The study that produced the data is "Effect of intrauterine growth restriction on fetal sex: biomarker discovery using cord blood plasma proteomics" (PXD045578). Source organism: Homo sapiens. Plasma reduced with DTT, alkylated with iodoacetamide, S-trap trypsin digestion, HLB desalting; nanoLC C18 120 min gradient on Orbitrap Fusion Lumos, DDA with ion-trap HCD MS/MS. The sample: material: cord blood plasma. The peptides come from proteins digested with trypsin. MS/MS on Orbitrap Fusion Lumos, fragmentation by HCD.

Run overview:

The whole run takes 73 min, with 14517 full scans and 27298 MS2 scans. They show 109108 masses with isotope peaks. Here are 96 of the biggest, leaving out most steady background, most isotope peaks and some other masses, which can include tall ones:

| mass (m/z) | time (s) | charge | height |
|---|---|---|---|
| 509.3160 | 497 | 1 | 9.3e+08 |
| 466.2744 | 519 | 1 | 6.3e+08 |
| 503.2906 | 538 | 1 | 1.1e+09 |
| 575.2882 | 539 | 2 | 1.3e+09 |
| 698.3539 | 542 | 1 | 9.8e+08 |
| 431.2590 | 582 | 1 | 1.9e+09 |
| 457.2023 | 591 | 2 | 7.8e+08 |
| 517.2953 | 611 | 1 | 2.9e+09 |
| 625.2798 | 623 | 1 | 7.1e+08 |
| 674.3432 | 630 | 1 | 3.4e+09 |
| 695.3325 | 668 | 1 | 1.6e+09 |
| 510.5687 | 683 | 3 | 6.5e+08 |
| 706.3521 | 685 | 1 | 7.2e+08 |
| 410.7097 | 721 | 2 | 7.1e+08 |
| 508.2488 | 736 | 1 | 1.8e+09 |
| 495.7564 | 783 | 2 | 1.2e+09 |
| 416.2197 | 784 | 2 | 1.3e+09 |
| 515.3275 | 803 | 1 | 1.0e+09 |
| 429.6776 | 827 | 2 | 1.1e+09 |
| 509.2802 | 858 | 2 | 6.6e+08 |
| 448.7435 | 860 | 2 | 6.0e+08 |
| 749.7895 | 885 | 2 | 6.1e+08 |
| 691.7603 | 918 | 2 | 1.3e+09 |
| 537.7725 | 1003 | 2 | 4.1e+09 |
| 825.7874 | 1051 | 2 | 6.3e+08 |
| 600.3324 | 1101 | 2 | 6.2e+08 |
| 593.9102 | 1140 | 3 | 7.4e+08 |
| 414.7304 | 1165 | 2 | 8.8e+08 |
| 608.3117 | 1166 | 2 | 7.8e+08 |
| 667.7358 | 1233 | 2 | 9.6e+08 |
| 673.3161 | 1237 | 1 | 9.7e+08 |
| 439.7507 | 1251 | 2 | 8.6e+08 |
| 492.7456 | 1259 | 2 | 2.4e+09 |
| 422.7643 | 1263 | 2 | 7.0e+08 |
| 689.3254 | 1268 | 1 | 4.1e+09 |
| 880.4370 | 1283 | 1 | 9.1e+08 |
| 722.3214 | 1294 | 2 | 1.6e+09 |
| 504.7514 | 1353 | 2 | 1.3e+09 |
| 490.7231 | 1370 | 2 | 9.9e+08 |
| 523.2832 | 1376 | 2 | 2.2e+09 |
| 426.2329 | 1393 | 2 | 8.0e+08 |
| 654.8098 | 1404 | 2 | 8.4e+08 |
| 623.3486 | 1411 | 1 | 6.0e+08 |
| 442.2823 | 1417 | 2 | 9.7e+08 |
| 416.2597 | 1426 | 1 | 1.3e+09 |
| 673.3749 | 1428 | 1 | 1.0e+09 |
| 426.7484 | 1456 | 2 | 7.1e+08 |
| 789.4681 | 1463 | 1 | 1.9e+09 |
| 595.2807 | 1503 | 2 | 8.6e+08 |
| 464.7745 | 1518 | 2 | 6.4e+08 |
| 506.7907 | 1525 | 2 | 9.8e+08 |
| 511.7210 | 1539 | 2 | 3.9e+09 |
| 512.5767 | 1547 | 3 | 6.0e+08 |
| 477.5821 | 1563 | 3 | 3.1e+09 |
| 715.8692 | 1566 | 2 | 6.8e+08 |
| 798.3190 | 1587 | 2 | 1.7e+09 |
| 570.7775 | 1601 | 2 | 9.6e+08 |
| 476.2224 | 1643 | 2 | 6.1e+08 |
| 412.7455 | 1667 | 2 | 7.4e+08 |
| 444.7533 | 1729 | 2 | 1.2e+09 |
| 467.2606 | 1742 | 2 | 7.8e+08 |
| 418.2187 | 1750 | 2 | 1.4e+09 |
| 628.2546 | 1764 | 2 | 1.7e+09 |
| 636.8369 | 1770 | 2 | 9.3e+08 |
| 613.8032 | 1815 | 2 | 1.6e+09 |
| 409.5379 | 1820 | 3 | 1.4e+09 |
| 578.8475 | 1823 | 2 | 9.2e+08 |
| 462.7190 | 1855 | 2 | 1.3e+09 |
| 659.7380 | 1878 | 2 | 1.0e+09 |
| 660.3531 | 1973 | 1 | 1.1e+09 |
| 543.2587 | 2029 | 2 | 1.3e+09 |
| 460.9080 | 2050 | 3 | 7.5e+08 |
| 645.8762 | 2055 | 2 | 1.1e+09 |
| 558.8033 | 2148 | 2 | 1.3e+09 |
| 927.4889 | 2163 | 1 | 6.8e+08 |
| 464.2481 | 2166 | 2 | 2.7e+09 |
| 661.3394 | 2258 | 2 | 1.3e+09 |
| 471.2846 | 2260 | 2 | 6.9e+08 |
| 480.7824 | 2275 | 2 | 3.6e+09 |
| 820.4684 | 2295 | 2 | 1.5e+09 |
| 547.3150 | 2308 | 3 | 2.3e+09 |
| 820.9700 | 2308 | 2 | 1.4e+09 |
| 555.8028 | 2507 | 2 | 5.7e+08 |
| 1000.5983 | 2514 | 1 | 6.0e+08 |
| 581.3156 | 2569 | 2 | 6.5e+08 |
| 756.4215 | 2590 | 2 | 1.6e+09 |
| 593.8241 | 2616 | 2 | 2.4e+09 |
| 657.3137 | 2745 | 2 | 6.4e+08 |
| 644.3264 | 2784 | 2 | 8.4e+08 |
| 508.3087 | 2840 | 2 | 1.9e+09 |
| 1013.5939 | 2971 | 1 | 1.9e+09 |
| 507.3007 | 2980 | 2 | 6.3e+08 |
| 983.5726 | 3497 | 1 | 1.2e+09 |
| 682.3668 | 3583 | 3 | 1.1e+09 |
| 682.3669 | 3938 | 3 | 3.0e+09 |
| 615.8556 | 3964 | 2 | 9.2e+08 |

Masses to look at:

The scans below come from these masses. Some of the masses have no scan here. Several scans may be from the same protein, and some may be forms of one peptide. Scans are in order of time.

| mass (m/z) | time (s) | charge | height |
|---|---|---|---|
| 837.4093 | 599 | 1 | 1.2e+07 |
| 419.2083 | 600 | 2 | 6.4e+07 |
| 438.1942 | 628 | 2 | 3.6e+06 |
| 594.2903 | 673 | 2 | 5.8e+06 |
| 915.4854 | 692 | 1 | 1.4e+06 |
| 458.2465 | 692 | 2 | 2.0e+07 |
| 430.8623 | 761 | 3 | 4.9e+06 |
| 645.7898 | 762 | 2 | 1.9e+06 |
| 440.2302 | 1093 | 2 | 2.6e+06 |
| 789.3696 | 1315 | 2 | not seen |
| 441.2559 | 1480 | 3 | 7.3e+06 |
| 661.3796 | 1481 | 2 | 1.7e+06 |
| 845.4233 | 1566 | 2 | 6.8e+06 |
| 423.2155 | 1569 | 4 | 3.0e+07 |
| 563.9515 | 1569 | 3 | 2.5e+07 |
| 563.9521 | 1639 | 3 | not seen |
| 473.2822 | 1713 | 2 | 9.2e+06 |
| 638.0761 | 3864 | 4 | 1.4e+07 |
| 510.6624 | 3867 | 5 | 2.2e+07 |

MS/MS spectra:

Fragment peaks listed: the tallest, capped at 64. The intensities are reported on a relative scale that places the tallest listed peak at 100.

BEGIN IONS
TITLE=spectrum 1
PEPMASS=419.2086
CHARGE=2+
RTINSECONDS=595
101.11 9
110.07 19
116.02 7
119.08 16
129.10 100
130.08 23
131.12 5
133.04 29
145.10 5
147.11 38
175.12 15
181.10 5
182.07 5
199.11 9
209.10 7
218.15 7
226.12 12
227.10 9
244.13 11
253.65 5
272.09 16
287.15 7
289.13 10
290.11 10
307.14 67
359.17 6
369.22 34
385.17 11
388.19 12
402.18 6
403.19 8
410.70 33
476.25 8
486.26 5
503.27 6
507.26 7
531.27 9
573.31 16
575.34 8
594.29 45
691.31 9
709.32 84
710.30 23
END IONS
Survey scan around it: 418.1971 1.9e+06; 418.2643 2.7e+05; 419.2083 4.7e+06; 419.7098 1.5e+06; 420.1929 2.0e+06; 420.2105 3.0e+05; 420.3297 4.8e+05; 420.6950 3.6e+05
Suggested sequence: KDSSLC[Carbamidomethyl]K
Reliability: confident
Close rivals: none
Annotated peaks: 101.11 = a1; 129.10 = y1-H2O; 130.08 = y1-NH3; 133.04 = imm(C(cam)); 147.11 = y1; 226.12 = b2-H2O; 227.10 = b2-NH3; 244.13 = b2; 289.13 = y5-NH3++; 290.11 = y2-NH3; 307.14 = y2; 410.70 = p-NH3++; 507.26 = y4; 531.27 = b5; 594.29 = y5; 691.31 = b6; 709.32 = y6

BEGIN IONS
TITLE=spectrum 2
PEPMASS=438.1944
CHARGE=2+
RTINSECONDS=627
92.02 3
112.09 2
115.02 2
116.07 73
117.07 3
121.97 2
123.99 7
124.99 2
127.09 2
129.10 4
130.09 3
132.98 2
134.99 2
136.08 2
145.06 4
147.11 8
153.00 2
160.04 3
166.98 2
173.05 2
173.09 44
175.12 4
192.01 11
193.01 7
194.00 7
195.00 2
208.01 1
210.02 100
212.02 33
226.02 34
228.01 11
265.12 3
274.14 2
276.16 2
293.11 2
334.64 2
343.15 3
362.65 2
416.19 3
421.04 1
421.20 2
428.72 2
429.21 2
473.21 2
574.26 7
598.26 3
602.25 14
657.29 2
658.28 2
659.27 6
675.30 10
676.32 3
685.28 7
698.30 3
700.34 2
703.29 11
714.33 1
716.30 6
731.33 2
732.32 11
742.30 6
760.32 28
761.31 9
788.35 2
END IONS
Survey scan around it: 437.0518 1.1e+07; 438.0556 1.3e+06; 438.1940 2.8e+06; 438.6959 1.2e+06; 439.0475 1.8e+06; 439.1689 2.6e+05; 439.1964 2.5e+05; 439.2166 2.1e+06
Suggested sequence: SGDRGETGP
Reliability: confident
Close rivals: none
Annotated peaks: 112.09 = imm(R-NH3); 116.07 = y1; 145.06 = b2; 173.09 = y2; 274.14 = y3; 293.11 = b6-NH3++; 343.15 = b7-H2O++; 416.19 = b4; 473.21 = b5; 574.26 = a6; 602.25 = b6; 675.30 = a7; 685.28 = b7-H2O; 703.29 = b7; 731.33 = y7; 732.32 = a8; 742.30 = b8-H2O; 760.32 = b8; 788.35 = y8

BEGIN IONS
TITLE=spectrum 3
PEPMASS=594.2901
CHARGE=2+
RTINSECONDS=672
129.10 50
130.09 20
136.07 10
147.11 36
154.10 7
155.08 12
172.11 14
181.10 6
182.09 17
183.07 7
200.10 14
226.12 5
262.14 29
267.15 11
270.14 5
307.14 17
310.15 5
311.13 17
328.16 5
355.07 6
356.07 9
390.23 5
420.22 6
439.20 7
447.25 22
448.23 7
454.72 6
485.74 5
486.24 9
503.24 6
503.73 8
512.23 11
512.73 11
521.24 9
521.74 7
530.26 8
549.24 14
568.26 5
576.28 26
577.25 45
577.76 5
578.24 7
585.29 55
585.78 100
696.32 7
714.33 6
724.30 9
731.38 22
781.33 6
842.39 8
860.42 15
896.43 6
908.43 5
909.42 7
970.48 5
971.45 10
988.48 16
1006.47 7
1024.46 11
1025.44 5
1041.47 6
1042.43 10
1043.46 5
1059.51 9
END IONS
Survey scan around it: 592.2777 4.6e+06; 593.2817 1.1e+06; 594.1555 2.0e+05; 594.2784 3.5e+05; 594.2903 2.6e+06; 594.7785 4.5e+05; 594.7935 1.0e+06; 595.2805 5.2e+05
Suggested sequence: QAQEHFGKDK
Reliability: confident
Close rivals: none
Annotated peaks: 129.10 = y1-H2O; 130.09 = y1-NH3; 147.11 = y1; 172.11 = a2; 182.09 = b2-H2O; 183.07 = b2-NH3; 200.10 = b2; 262.14 = y2; 310.15 = b3-H2O; 311.13 = b3-NH3; 328.16 = b3; 390.23 = y3; 439.20 = b4-H2O; 447.25 = y4; 454.72 = b8-H2O++; 485.74 = y8-H2O++; 486.24 = y8-NH3++; 512.23 = b9-H2O++; 512.73 = b9-NH3++; 521.24 = b9++; 530.26 = y9++; 585.29 = p-H2O++; 585.78 = p-NH3++; 724.30 = b6-NH3; 731.38 = y6; 781.33 = b7-NH3; 860.42 = y7; 908.43 = b8-H2O; 909.42 = b8-NH3; 970.48 = y8-H2O; 971.45 = y8-NH3; 988.48 = y8; 1041.47 = b9; 1059.51 = y9

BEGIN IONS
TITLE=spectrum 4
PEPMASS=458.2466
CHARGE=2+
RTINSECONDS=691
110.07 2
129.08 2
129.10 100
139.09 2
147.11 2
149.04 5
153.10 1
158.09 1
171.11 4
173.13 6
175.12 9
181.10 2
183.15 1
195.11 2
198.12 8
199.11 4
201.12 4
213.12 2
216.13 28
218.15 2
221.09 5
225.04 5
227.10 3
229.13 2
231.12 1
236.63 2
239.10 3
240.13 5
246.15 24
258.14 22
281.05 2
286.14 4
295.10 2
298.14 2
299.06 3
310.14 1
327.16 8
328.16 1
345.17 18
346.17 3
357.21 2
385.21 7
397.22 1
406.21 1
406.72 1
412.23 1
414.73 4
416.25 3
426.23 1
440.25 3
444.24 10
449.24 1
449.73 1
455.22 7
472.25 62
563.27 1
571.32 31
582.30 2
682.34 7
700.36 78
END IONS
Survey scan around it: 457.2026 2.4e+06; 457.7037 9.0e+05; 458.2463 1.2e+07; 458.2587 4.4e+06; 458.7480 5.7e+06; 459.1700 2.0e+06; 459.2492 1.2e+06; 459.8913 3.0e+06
Suggested sequence: SKEVPEAR
Reliability: confident
Close rivals: none
Annotated peaks: 158.09 = y1-NH3; 175.12 = y1; 198.12 = b2-H2O; 199.11 = b2-NH3; 216.13 = b2; 227.10 = int(PE); 229.13 = y2-NH3; 236.63 = y4++; 240.13 = int(KE-H2O); 246.15 = y2; 258.14 = int(KE); 298.14 = int(PEA); 327.16 = b3-H2O; 345.17 = b3; 357.21 = int(KEV); 406.21 = y7-NH3++; 406.72 = y7-NH3++ isotope; 414.73 = y7++; 416.25 = a4; 426.23 = b4-H2O; 444.24 = b4; 449.24 = p-H2O++; 449.73 = p-NH3++; 455.22 = y4-NH3; 472.25 = y4; 571.32 = y5; 682.34 = y6-H2O; 700.36 = y6

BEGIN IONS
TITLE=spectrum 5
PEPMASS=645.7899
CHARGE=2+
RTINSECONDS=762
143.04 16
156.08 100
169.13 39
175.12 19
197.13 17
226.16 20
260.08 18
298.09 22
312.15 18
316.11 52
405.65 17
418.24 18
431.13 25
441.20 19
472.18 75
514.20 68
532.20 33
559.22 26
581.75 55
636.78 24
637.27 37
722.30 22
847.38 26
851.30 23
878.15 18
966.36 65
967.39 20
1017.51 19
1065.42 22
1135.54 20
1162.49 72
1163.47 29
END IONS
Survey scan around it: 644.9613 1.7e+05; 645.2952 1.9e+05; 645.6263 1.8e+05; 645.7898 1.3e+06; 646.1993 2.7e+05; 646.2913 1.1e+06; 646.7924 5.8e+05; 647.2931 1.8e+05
Suggested sequence: KPVDEYKDC[Carbamidomethyl]H
Reliability: confident
Close rivals: none
Annotated peaks: 156.08 = y1; 226.16 = b2; 316.11 = y2; 431.13 = y3; 441.20 = int(PVDE); 559.22 = y4; 581.75 = y9++; 636.78 = p-H2O++; 722.30 = y5; 966.36 = y7; 1065.42 = y8; 1162.49 = y9

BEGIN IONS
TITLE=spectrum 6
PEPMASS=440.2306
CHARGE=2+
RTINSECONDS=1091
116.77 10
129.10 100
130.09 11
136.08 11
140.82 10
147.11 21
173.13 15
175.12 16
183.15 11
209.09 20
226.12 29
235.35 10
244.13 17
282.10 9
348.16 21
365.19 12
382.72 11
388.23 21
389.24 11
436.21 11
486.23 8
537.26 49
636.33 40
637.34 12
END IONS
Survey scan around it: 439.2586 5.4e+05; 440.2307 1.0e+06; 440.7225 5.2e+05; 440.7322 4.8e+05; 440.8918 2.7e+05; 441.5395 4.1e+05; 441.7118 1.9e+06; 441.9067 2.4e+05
Suggested sequence: DKVTAW[Dioxidation]K
Reliability: fairly confident
Close rivals: none
Annotated peaks: 129.10 = y1-H2O; 130.09 = y1-NH3; 147.11 = y1; 226.12 = b2-H2O; 244.13 = b2; 348.16 = y2-NH3; 365.19 = y2; 382.72 = y6++; 436.21 = y3; 537.26 = y4; 636.33 = y5

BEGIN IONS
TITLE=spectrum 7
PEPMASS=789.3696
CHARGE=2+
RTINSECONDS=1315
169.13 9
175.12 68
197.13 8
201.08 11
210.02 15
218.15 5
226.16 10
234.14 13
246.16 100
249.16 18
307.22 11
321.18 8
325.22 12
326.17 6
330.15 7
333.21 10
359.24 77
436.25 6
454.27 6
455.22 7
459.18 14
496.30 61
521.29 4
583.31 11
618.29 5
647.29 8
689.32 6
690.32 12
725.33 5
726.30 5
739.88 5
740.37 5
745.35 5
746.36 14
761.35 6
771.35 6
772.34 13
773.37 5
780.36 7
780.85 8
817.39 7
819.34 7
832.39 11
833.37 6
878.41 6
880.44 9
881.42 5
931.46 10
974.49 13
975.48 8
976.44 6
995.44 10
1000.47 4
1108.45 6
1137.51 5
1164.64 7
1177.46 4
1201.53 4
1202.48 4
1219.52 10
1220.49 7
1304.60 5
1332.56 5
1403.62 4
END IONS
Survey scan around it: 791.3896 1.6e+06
Suggested sequence: KPVEEYANC[Trioxidation]HLAR
Reliability: fairly confident
Close rivals: none
Annotated peaks: 169.13 = int(PV-CO); 175.12 = y1; 197.13 = int(PV); 226.16 = b2; 246.16 = y2; 307.22 = b3-H2O; 325.22 = b3; 326.17 = int(PVE); 359.24 = y3; 436.25 = b4-H2O; 454.27 = b4; 496.30 = y4; 583.31 = b5; 647.29 = y5; 725.33 = y12++; 761.35 = y6; 780.36 = p-H2O++; 780.85 = p-NH3++; 817.39 = b7; 832.39 = y7; 931.46 = b8; 995.44 = y8; 1202.48 = b10-NH3; 1219.52 = b10; 1304.60 = a11; 1332.56 = b11; 1403.62 = b12

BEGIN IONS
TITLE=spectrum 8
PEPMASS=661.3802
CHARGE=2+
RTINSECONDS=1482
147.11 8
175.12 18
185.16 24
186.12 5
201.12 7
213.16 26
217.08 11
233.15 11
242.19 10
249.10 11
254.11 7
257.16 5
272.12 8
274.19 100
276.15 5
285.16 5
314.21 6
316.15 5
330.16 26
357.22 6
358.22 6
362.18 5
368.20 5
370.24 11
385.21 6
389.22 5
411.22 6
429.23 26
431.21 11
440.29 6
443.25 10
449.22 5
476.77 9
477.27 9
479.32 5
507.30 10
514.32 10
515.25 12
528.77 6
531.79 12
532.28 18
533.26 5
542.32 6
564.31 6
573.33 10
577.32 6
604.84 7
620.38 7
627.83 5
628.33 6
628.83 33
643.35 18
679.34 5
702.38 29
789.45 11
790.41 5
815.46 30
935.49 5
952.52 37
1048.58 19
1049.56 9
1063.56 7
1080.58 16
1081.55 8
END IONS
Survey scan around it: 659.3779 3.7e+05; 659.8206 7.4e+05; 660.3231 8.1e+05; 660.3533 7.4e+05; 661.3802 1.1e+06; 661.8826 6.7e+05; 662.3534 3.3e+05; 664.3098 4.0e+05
Suggested sequence: LKQHIEAIDVR
Reliability: confident
Close rivals: none
Annotated peaks: 175.12 = y1; 242.19 = b2; 257.16 = y2-NH3; 274.19 = y2; 370.24 = b3; 476.77 = y8++; 477.27 = y8++ isotope; 507.30 = b4; 531.79 = y9-H2O++; 532.28 = y9-NH3++; 573.33 = y5; 604.84 = y10++; 620.38 = b5; 702.38 = y6; 815.46 = y7; 935.49 = y8-NH3; 952.52 = y8; 1048.58 = b9; 1063.56 = y9-NH3; 1080.58 = y9

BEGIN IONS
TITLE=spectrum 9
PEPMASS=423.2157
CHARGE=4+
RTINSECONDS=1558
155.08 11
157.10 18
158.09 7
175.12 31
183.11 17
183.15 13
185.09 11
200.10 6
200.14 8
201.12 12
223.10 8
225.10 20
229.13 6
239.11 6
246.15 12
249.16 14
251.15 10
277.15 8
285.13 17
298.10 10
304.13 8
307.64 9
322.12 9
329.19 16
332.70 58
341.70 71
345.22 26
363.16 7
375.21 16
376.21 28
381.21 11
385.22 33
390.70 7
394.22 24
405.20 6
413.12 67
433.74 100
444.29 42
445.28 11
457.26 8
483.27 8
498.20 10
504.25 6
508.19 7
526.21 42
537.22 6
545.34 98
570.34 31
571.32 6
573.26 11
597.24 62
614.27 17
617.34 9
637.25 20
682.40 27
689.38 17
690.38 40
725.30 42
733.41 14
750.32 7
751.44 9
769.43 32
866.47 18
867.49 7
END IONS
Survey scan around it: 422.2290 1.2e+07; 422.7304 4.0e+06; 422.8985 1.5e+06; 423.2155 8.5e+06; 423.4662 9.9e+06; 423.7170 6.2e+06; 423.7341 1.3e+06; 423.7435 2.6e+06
Suggested sequence: DC[Carbamidomethyl]HLAQVPSHTVVAR
Reliability: confident
Close rivals: none
Annotated peaks: 157.10 = int(PS-CO); 158.09 = y1-NH3; 175.12 = y1; 183.11 = int(TV-H2O); 185.09 = int(PS); 200.10 = int(AQ); 201.12 = int(TV); 229.13 = y2-NH3; 239.11 = int(HT); 246.15 = y2; 298.10 = int(C[Carbamidomethyl]H); 332.70 = y6-H2O++; 341.70 = y6++; 345.22 = y3; 363.16 = b6++; 376.21 = y7-H2O++; 385.22 = y7++; 413.12 = b3; 433.74 = y8++; 444.29 = y4; 483.27 = y9++; 508.19 = b4-H2O; 526.21 = b4; 545.34 = y5; 573.26 = b10++; 597.24 = b5; 682.40 = y6; 725.30 = b6; 769.43 = y7; 866.47 = y8

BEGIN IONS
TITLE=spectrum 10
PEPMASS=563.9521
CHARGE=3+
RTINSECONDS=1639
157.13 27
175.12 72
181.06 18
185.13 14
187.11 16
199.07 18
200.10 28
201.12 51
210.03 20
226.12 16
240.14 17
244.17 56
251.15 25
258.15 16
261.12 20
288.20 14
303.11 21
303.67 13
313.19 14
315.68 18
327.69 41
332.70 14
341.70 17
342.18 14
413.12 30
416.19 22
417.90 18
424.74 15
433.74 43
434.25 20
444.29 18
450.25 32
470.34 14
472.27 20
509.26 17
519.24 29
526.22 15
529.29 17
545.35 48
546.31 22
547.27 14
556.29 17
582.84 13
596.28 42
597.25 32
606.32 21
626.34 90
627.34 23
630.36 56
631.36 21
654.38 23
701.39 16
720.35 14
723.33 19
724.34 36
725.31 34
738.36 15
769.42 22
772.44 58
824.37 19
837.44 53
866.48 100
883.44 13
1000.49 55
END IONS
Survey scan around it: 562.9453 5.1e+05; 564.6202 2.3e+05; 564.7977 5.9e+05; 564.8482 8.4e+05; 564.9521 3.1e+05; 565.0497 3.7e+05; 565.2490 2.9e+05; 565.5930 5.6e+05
The same neutral mass as scan 9, in a different charge state. Shared peaks include scan 9's b3, b6, y1, y4, y6++, y7, y8 and y8++.
Suggested sequence: DC[Carbamidomethyl]HLAQVPSHTVVAR
Reliability: confident
Close rivals: none
Annotated peaks: 175.12 = y1; 313.19 = int(LAQ); 332.70 = y6-H2O++; 341.70 = y6++; 413.12 = b3; 424.74 = y8-H2O++; 433.74 = y8++; 444.29 = y4; 472.27 = y13+++; 582.84 = y11++; 597.25 = b5; 630.36 = y12-H2O++; 725.31 = b6; 769.42 = y7; 824.37 = b7; 866.48 = y8

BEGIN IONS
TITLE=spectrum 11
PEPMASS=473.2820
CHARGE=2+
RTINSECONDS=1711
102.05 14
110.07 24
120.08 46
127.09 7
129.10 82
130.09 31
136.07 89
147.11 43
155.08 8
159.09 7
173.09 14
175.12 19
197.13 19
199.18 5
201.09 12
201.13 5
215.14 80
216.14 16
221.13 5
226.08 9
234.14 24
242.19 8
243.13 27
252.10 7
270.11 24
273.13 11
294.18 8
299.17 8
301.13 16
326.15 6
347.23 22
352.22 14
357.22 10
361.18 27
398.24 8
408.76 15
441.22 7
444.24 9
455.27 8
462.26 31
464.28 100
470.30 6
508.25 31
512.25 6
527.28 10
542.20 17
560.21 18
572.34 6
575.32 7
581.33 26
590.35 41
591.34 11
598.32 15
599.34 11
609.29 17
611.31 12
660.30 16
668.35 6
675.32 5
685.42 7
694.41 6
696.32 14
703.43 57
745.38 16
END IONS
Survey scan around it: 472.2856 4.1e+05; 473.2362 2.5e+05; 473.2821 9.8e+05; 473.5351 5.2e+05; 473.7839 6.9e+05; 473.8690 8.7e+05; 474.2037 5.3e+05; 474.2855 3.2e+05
Suggested sequence: ELLKDLSK
Reliability: confident
Close rivals: none
Annotated peaks: 102.05 = a1; 129.10 = y1-H2O; 130.09 = y1-NH3; 147.11 = y1; 215.14 = a2; 216.14 = y2-H2O; 234.14 = y2; 242.19 = int(LK); 243.13 = b2; 347.23 = y3; 352.22 = y6++; 408.76 = y7++; 444.24 = y4-H2O; 462.26 = y4; 464.28 = p-H2O++; 470.30 = int(LLKD); 572.34 = y5-H2O; 581.33 = b5-H2O; 590.35 = y5; 599.34 = b5; 685.42 = y6-H2O; 694.41 = b6-H2O; 703.43 = y6
Another precursor seems to contribute: HYDGSYSTFGER, 3+, precursor 473.54. Ions: 175.12 = y1; 301.13 = b2; 361.18 = y3; 508.25 = y4; 560.21 = b5; 609.29 = y5

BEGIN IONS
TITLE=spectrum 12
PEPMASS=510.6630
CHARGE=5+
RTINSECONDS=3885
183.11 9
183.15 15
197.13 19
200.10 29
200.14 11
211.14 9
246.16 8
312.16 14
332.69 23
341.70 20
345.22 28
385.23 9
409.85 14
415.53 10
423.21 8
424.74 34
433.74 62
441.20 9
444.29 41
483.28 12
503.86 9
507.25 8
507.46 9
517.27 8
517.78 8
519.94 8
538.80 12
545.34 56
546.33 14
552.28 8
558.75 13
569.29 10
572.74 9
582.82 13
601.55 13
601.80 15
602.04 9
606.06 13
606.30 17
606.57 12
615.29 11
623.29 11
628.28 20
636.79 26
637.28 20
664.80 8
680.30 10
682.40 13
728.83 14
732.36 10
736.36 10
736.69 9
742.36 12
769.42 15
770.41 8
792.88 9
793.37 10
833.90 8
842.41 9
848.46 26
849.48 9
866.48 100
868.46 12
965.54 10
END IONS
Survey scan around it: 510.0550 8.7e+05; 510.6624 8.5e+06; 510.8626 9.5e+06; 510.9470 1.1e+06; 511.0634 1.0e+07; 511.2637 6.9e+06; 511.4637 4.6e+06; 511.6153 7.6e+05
Against scan 10, the neutral mass is about 859.44 Da heavier. Recurring here: scan 10's y4, y6++, y7, y8 and y8++.
Suggested sequence: KPVDEYKDC[Carbamidomethyl]HLAQVPSHTVVAR
Reliability: confident
Close rivals: none
Annotated peaks: 197.13 = int(PV); 200.10 = int(AQ); 246.16 = y2; 312.16 = int(PVD); 332.69 = y6-H2O++; 341.70 = y6++; 345.22 = y3; 424.74 = y8-H2O++; 433.74 = y8++; 441.20 = int(PVDE); 444.29 = y4; 483.28 = y9++; 507.25 = p-NH3^5; 538.80 = y10-NH3++; 545.34 = y5; 569.29 = b5; 582.82 = y11++; 628.28 = b10-NH3++; 636.79 = b10++; 682.40 = y6; 732.36 = b6; 742.36 = y19+++; 769.42 = y7; 792.88 = b13++; 833.90 = b14-NH3++; 842.41 = b14++; 848.46 = y8-H2O; 866.48 = y8; 965.54 = y9

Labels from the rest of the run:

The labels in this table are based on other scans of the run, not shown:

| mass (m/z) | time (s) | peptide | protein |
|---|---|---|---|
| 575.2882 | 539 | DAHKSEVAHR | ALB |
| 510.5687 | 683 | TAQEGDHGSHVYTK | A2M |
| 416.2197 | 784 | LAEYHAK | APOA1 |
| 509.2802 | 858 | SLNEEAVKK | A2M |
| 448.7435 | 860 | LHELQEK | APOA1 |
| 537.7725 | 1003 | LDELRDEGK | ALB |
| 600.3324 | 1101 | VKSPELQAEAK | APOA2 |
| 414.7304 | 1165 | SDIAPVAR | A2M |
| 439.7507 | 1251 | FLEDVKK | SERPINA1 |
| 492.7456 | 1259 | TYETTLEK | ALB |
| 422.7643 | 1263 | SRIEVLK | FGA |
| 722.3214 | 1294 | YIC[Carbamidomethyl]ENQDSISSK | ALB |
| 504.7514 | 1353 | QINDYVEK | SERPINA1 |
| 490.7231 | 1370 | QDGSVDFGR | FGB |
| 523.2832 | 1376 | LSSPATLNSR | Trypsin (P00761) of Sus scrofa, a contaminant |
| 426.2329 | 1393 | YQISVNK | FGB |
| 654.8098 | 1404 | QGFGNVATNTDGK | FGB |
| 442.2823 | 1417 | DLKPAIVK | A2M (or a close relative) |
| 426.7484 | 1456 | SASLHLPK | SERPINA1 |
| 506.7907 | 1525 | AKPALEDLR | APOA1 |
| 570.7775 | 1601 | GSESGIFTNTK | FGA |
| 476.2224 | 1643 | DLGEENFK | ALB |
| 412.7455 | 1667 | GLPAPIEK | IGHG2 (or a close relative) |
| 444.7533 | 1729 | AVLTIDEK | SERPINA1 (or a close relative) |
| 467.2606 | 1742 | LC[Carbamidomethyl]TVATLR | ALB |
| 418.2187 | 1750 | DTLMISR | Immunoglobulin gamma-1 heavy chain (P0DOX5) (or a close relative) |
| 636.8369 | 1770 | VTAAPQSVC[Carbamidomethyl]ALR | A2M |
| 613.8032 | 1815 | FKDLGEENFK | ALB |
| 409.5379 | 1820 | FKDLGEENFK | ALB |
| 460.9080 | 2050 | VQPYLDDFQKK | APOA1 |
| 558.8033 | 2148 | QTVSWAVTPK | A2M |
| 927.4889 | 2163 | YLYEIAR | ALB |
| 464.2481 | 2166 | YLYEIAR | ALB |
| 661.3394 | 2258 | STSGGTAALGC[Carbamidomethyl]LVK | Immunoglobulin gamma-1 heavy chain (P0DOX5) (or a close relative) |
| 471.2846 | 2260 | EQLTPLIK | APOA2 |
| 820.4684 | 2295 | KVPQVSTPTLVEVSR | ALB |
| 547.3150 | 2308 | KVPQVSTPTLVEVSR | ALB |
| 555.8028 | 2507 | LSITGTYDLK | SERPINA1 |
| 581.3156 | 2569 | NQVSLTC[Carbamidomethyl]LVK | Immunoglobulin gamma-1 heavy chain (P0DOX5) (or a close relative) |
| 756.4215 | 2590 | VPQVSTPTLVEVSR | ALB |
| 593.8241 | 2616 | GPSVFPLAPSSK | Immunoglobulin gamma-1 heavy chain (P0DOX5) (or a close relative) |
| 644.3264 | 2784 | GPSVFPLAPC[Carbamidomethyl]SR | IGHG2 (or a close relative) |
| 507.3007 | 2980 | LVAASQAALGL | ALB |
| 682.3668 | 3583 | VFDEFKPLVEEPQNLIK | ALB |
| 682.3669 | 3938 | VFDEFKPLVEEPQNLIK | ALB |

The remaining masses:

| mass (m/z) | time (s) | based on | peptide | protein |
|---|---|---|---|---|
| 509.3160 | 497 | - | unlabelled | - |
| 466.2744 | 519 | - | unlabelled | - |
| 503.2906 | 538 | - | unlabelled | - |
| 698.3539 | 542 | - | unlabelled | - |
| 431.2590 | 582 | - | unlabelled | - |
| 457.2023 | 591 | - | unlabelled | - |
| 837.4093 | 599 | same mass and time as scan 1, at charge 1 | KDSSLC[Carbamidomethyl]K | TF |
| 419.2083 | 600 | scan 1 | KDSSLC[Carbamidomethyl]K | TF |
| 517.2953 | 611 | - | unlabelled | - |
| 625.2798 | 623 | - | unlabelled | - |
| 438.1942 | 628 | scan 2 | SGDRGETGP | COL1A1 |
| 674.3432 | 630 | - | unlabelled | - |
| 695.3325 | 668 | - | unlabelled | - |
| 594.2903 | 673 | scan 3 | QAQEHFGKDK | TF |
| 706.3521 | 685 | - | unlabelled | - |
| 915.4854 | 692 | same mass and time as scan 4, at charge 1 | SKEVPEAR | APOB |
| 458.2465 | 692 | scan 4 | SKEVPEAR | APOB |
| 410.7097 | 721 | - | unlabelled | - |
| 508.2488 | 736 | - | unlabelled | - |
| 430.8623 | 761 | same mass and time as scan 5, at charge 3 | KPVDEYKDC[Carbamidomethyl]H | TF |
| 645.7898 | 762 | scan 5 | KPVDEYKDC[Carbamidomethyl]H | TF |
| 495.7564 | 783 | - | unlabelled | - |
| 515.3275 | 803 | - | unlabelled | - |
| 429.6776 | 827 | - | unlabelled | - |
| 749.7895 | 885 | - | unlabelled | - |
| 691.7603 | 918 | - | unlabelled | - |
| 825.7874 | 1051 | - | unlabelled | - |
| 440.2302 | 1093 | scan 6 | DKVTAW[Dioxidation]K | ITIH1 |
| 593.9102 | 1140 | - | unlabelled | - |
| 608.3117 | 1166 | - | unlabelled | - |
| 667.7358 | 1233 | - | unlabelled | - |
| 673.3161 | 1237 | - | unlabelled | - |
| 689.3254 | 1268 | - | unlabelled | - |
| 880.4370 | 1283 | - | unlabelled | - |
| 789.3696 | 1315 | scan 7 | KPVEEYANC[Trioxidation]HLAR | TF |
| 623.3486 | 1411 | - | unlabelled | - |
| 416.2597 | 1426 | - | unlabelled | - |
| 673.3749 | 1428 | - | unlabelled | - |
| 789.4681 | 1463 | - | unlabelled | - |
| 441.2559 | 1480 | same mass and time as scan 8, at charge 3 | LKQHIEAIDVR | APOB |
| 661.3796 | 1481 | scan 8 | LKQHIEAIDVR | APOB |
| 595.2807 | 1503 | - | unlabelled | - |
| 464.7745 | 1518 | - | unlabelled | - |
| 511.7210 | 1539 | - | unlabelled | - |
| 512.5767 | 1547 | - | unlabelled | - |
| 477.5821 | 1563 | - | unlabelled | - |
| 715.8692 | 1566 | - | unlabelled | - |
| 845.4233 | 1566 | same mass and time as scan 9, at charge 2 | DC[Carbamidomethyl]HLAQVPSHTVVAR | TF |
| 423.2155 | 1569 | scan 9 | DC[Carbamidomethyl]HLAQVPSHTVVAR | TF |
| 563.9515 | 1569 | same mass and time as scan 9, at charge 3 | DC[Carbamidomethyl]HLAQVPSHTVVAR | TF |
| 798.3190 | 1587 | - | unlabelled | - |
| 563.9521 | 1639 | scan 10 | DC[Carbamidomethyl]HLAQVPSHTVVAR | TF |
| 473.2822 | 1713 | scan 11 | ELLKDLSK | APOB |
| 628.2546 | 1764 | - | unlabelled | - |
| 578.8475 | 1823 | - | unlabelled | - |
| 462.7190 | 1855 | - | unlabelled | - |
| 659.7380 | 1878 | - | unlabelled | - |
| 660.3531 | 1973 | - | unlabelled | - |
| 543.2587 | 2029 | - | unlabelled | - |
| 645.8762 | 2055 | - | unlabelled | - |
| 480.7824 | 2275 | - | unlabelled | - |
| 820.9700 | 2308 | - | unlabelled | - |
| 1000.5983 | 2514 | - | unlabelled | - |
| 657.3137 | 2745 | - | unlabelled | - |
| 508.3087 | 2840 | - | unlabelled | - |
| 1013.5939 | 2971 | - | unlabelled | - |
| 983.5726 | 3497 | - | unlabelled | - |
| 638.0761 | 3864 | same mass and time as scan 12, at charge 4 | KPVDEYKDC[Carbamidomethyl]HLAQVPSHTVVAR | TF |
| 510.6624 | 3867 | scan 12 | KPVDEYKDC[Carbamidomethyl]HLAQVPSHTVVAR | TF |
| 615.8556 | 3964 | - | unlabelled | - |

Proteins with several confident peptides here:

- Scans 1, 3, 5, 7, 9, 10 and 12: 6 peptides of Serotransferrin (TF, P02787). These scans cover residues 252-273, 288-297, 509-515 and 588-600 of its 698 residues.
- Scans 4, 8 and 11: 3 peptides of Apolipoprotein B-100 (APOB, P04114). These scans cover residues 767-774, 2285-2295 and 4271-4278 of its 4563 residues.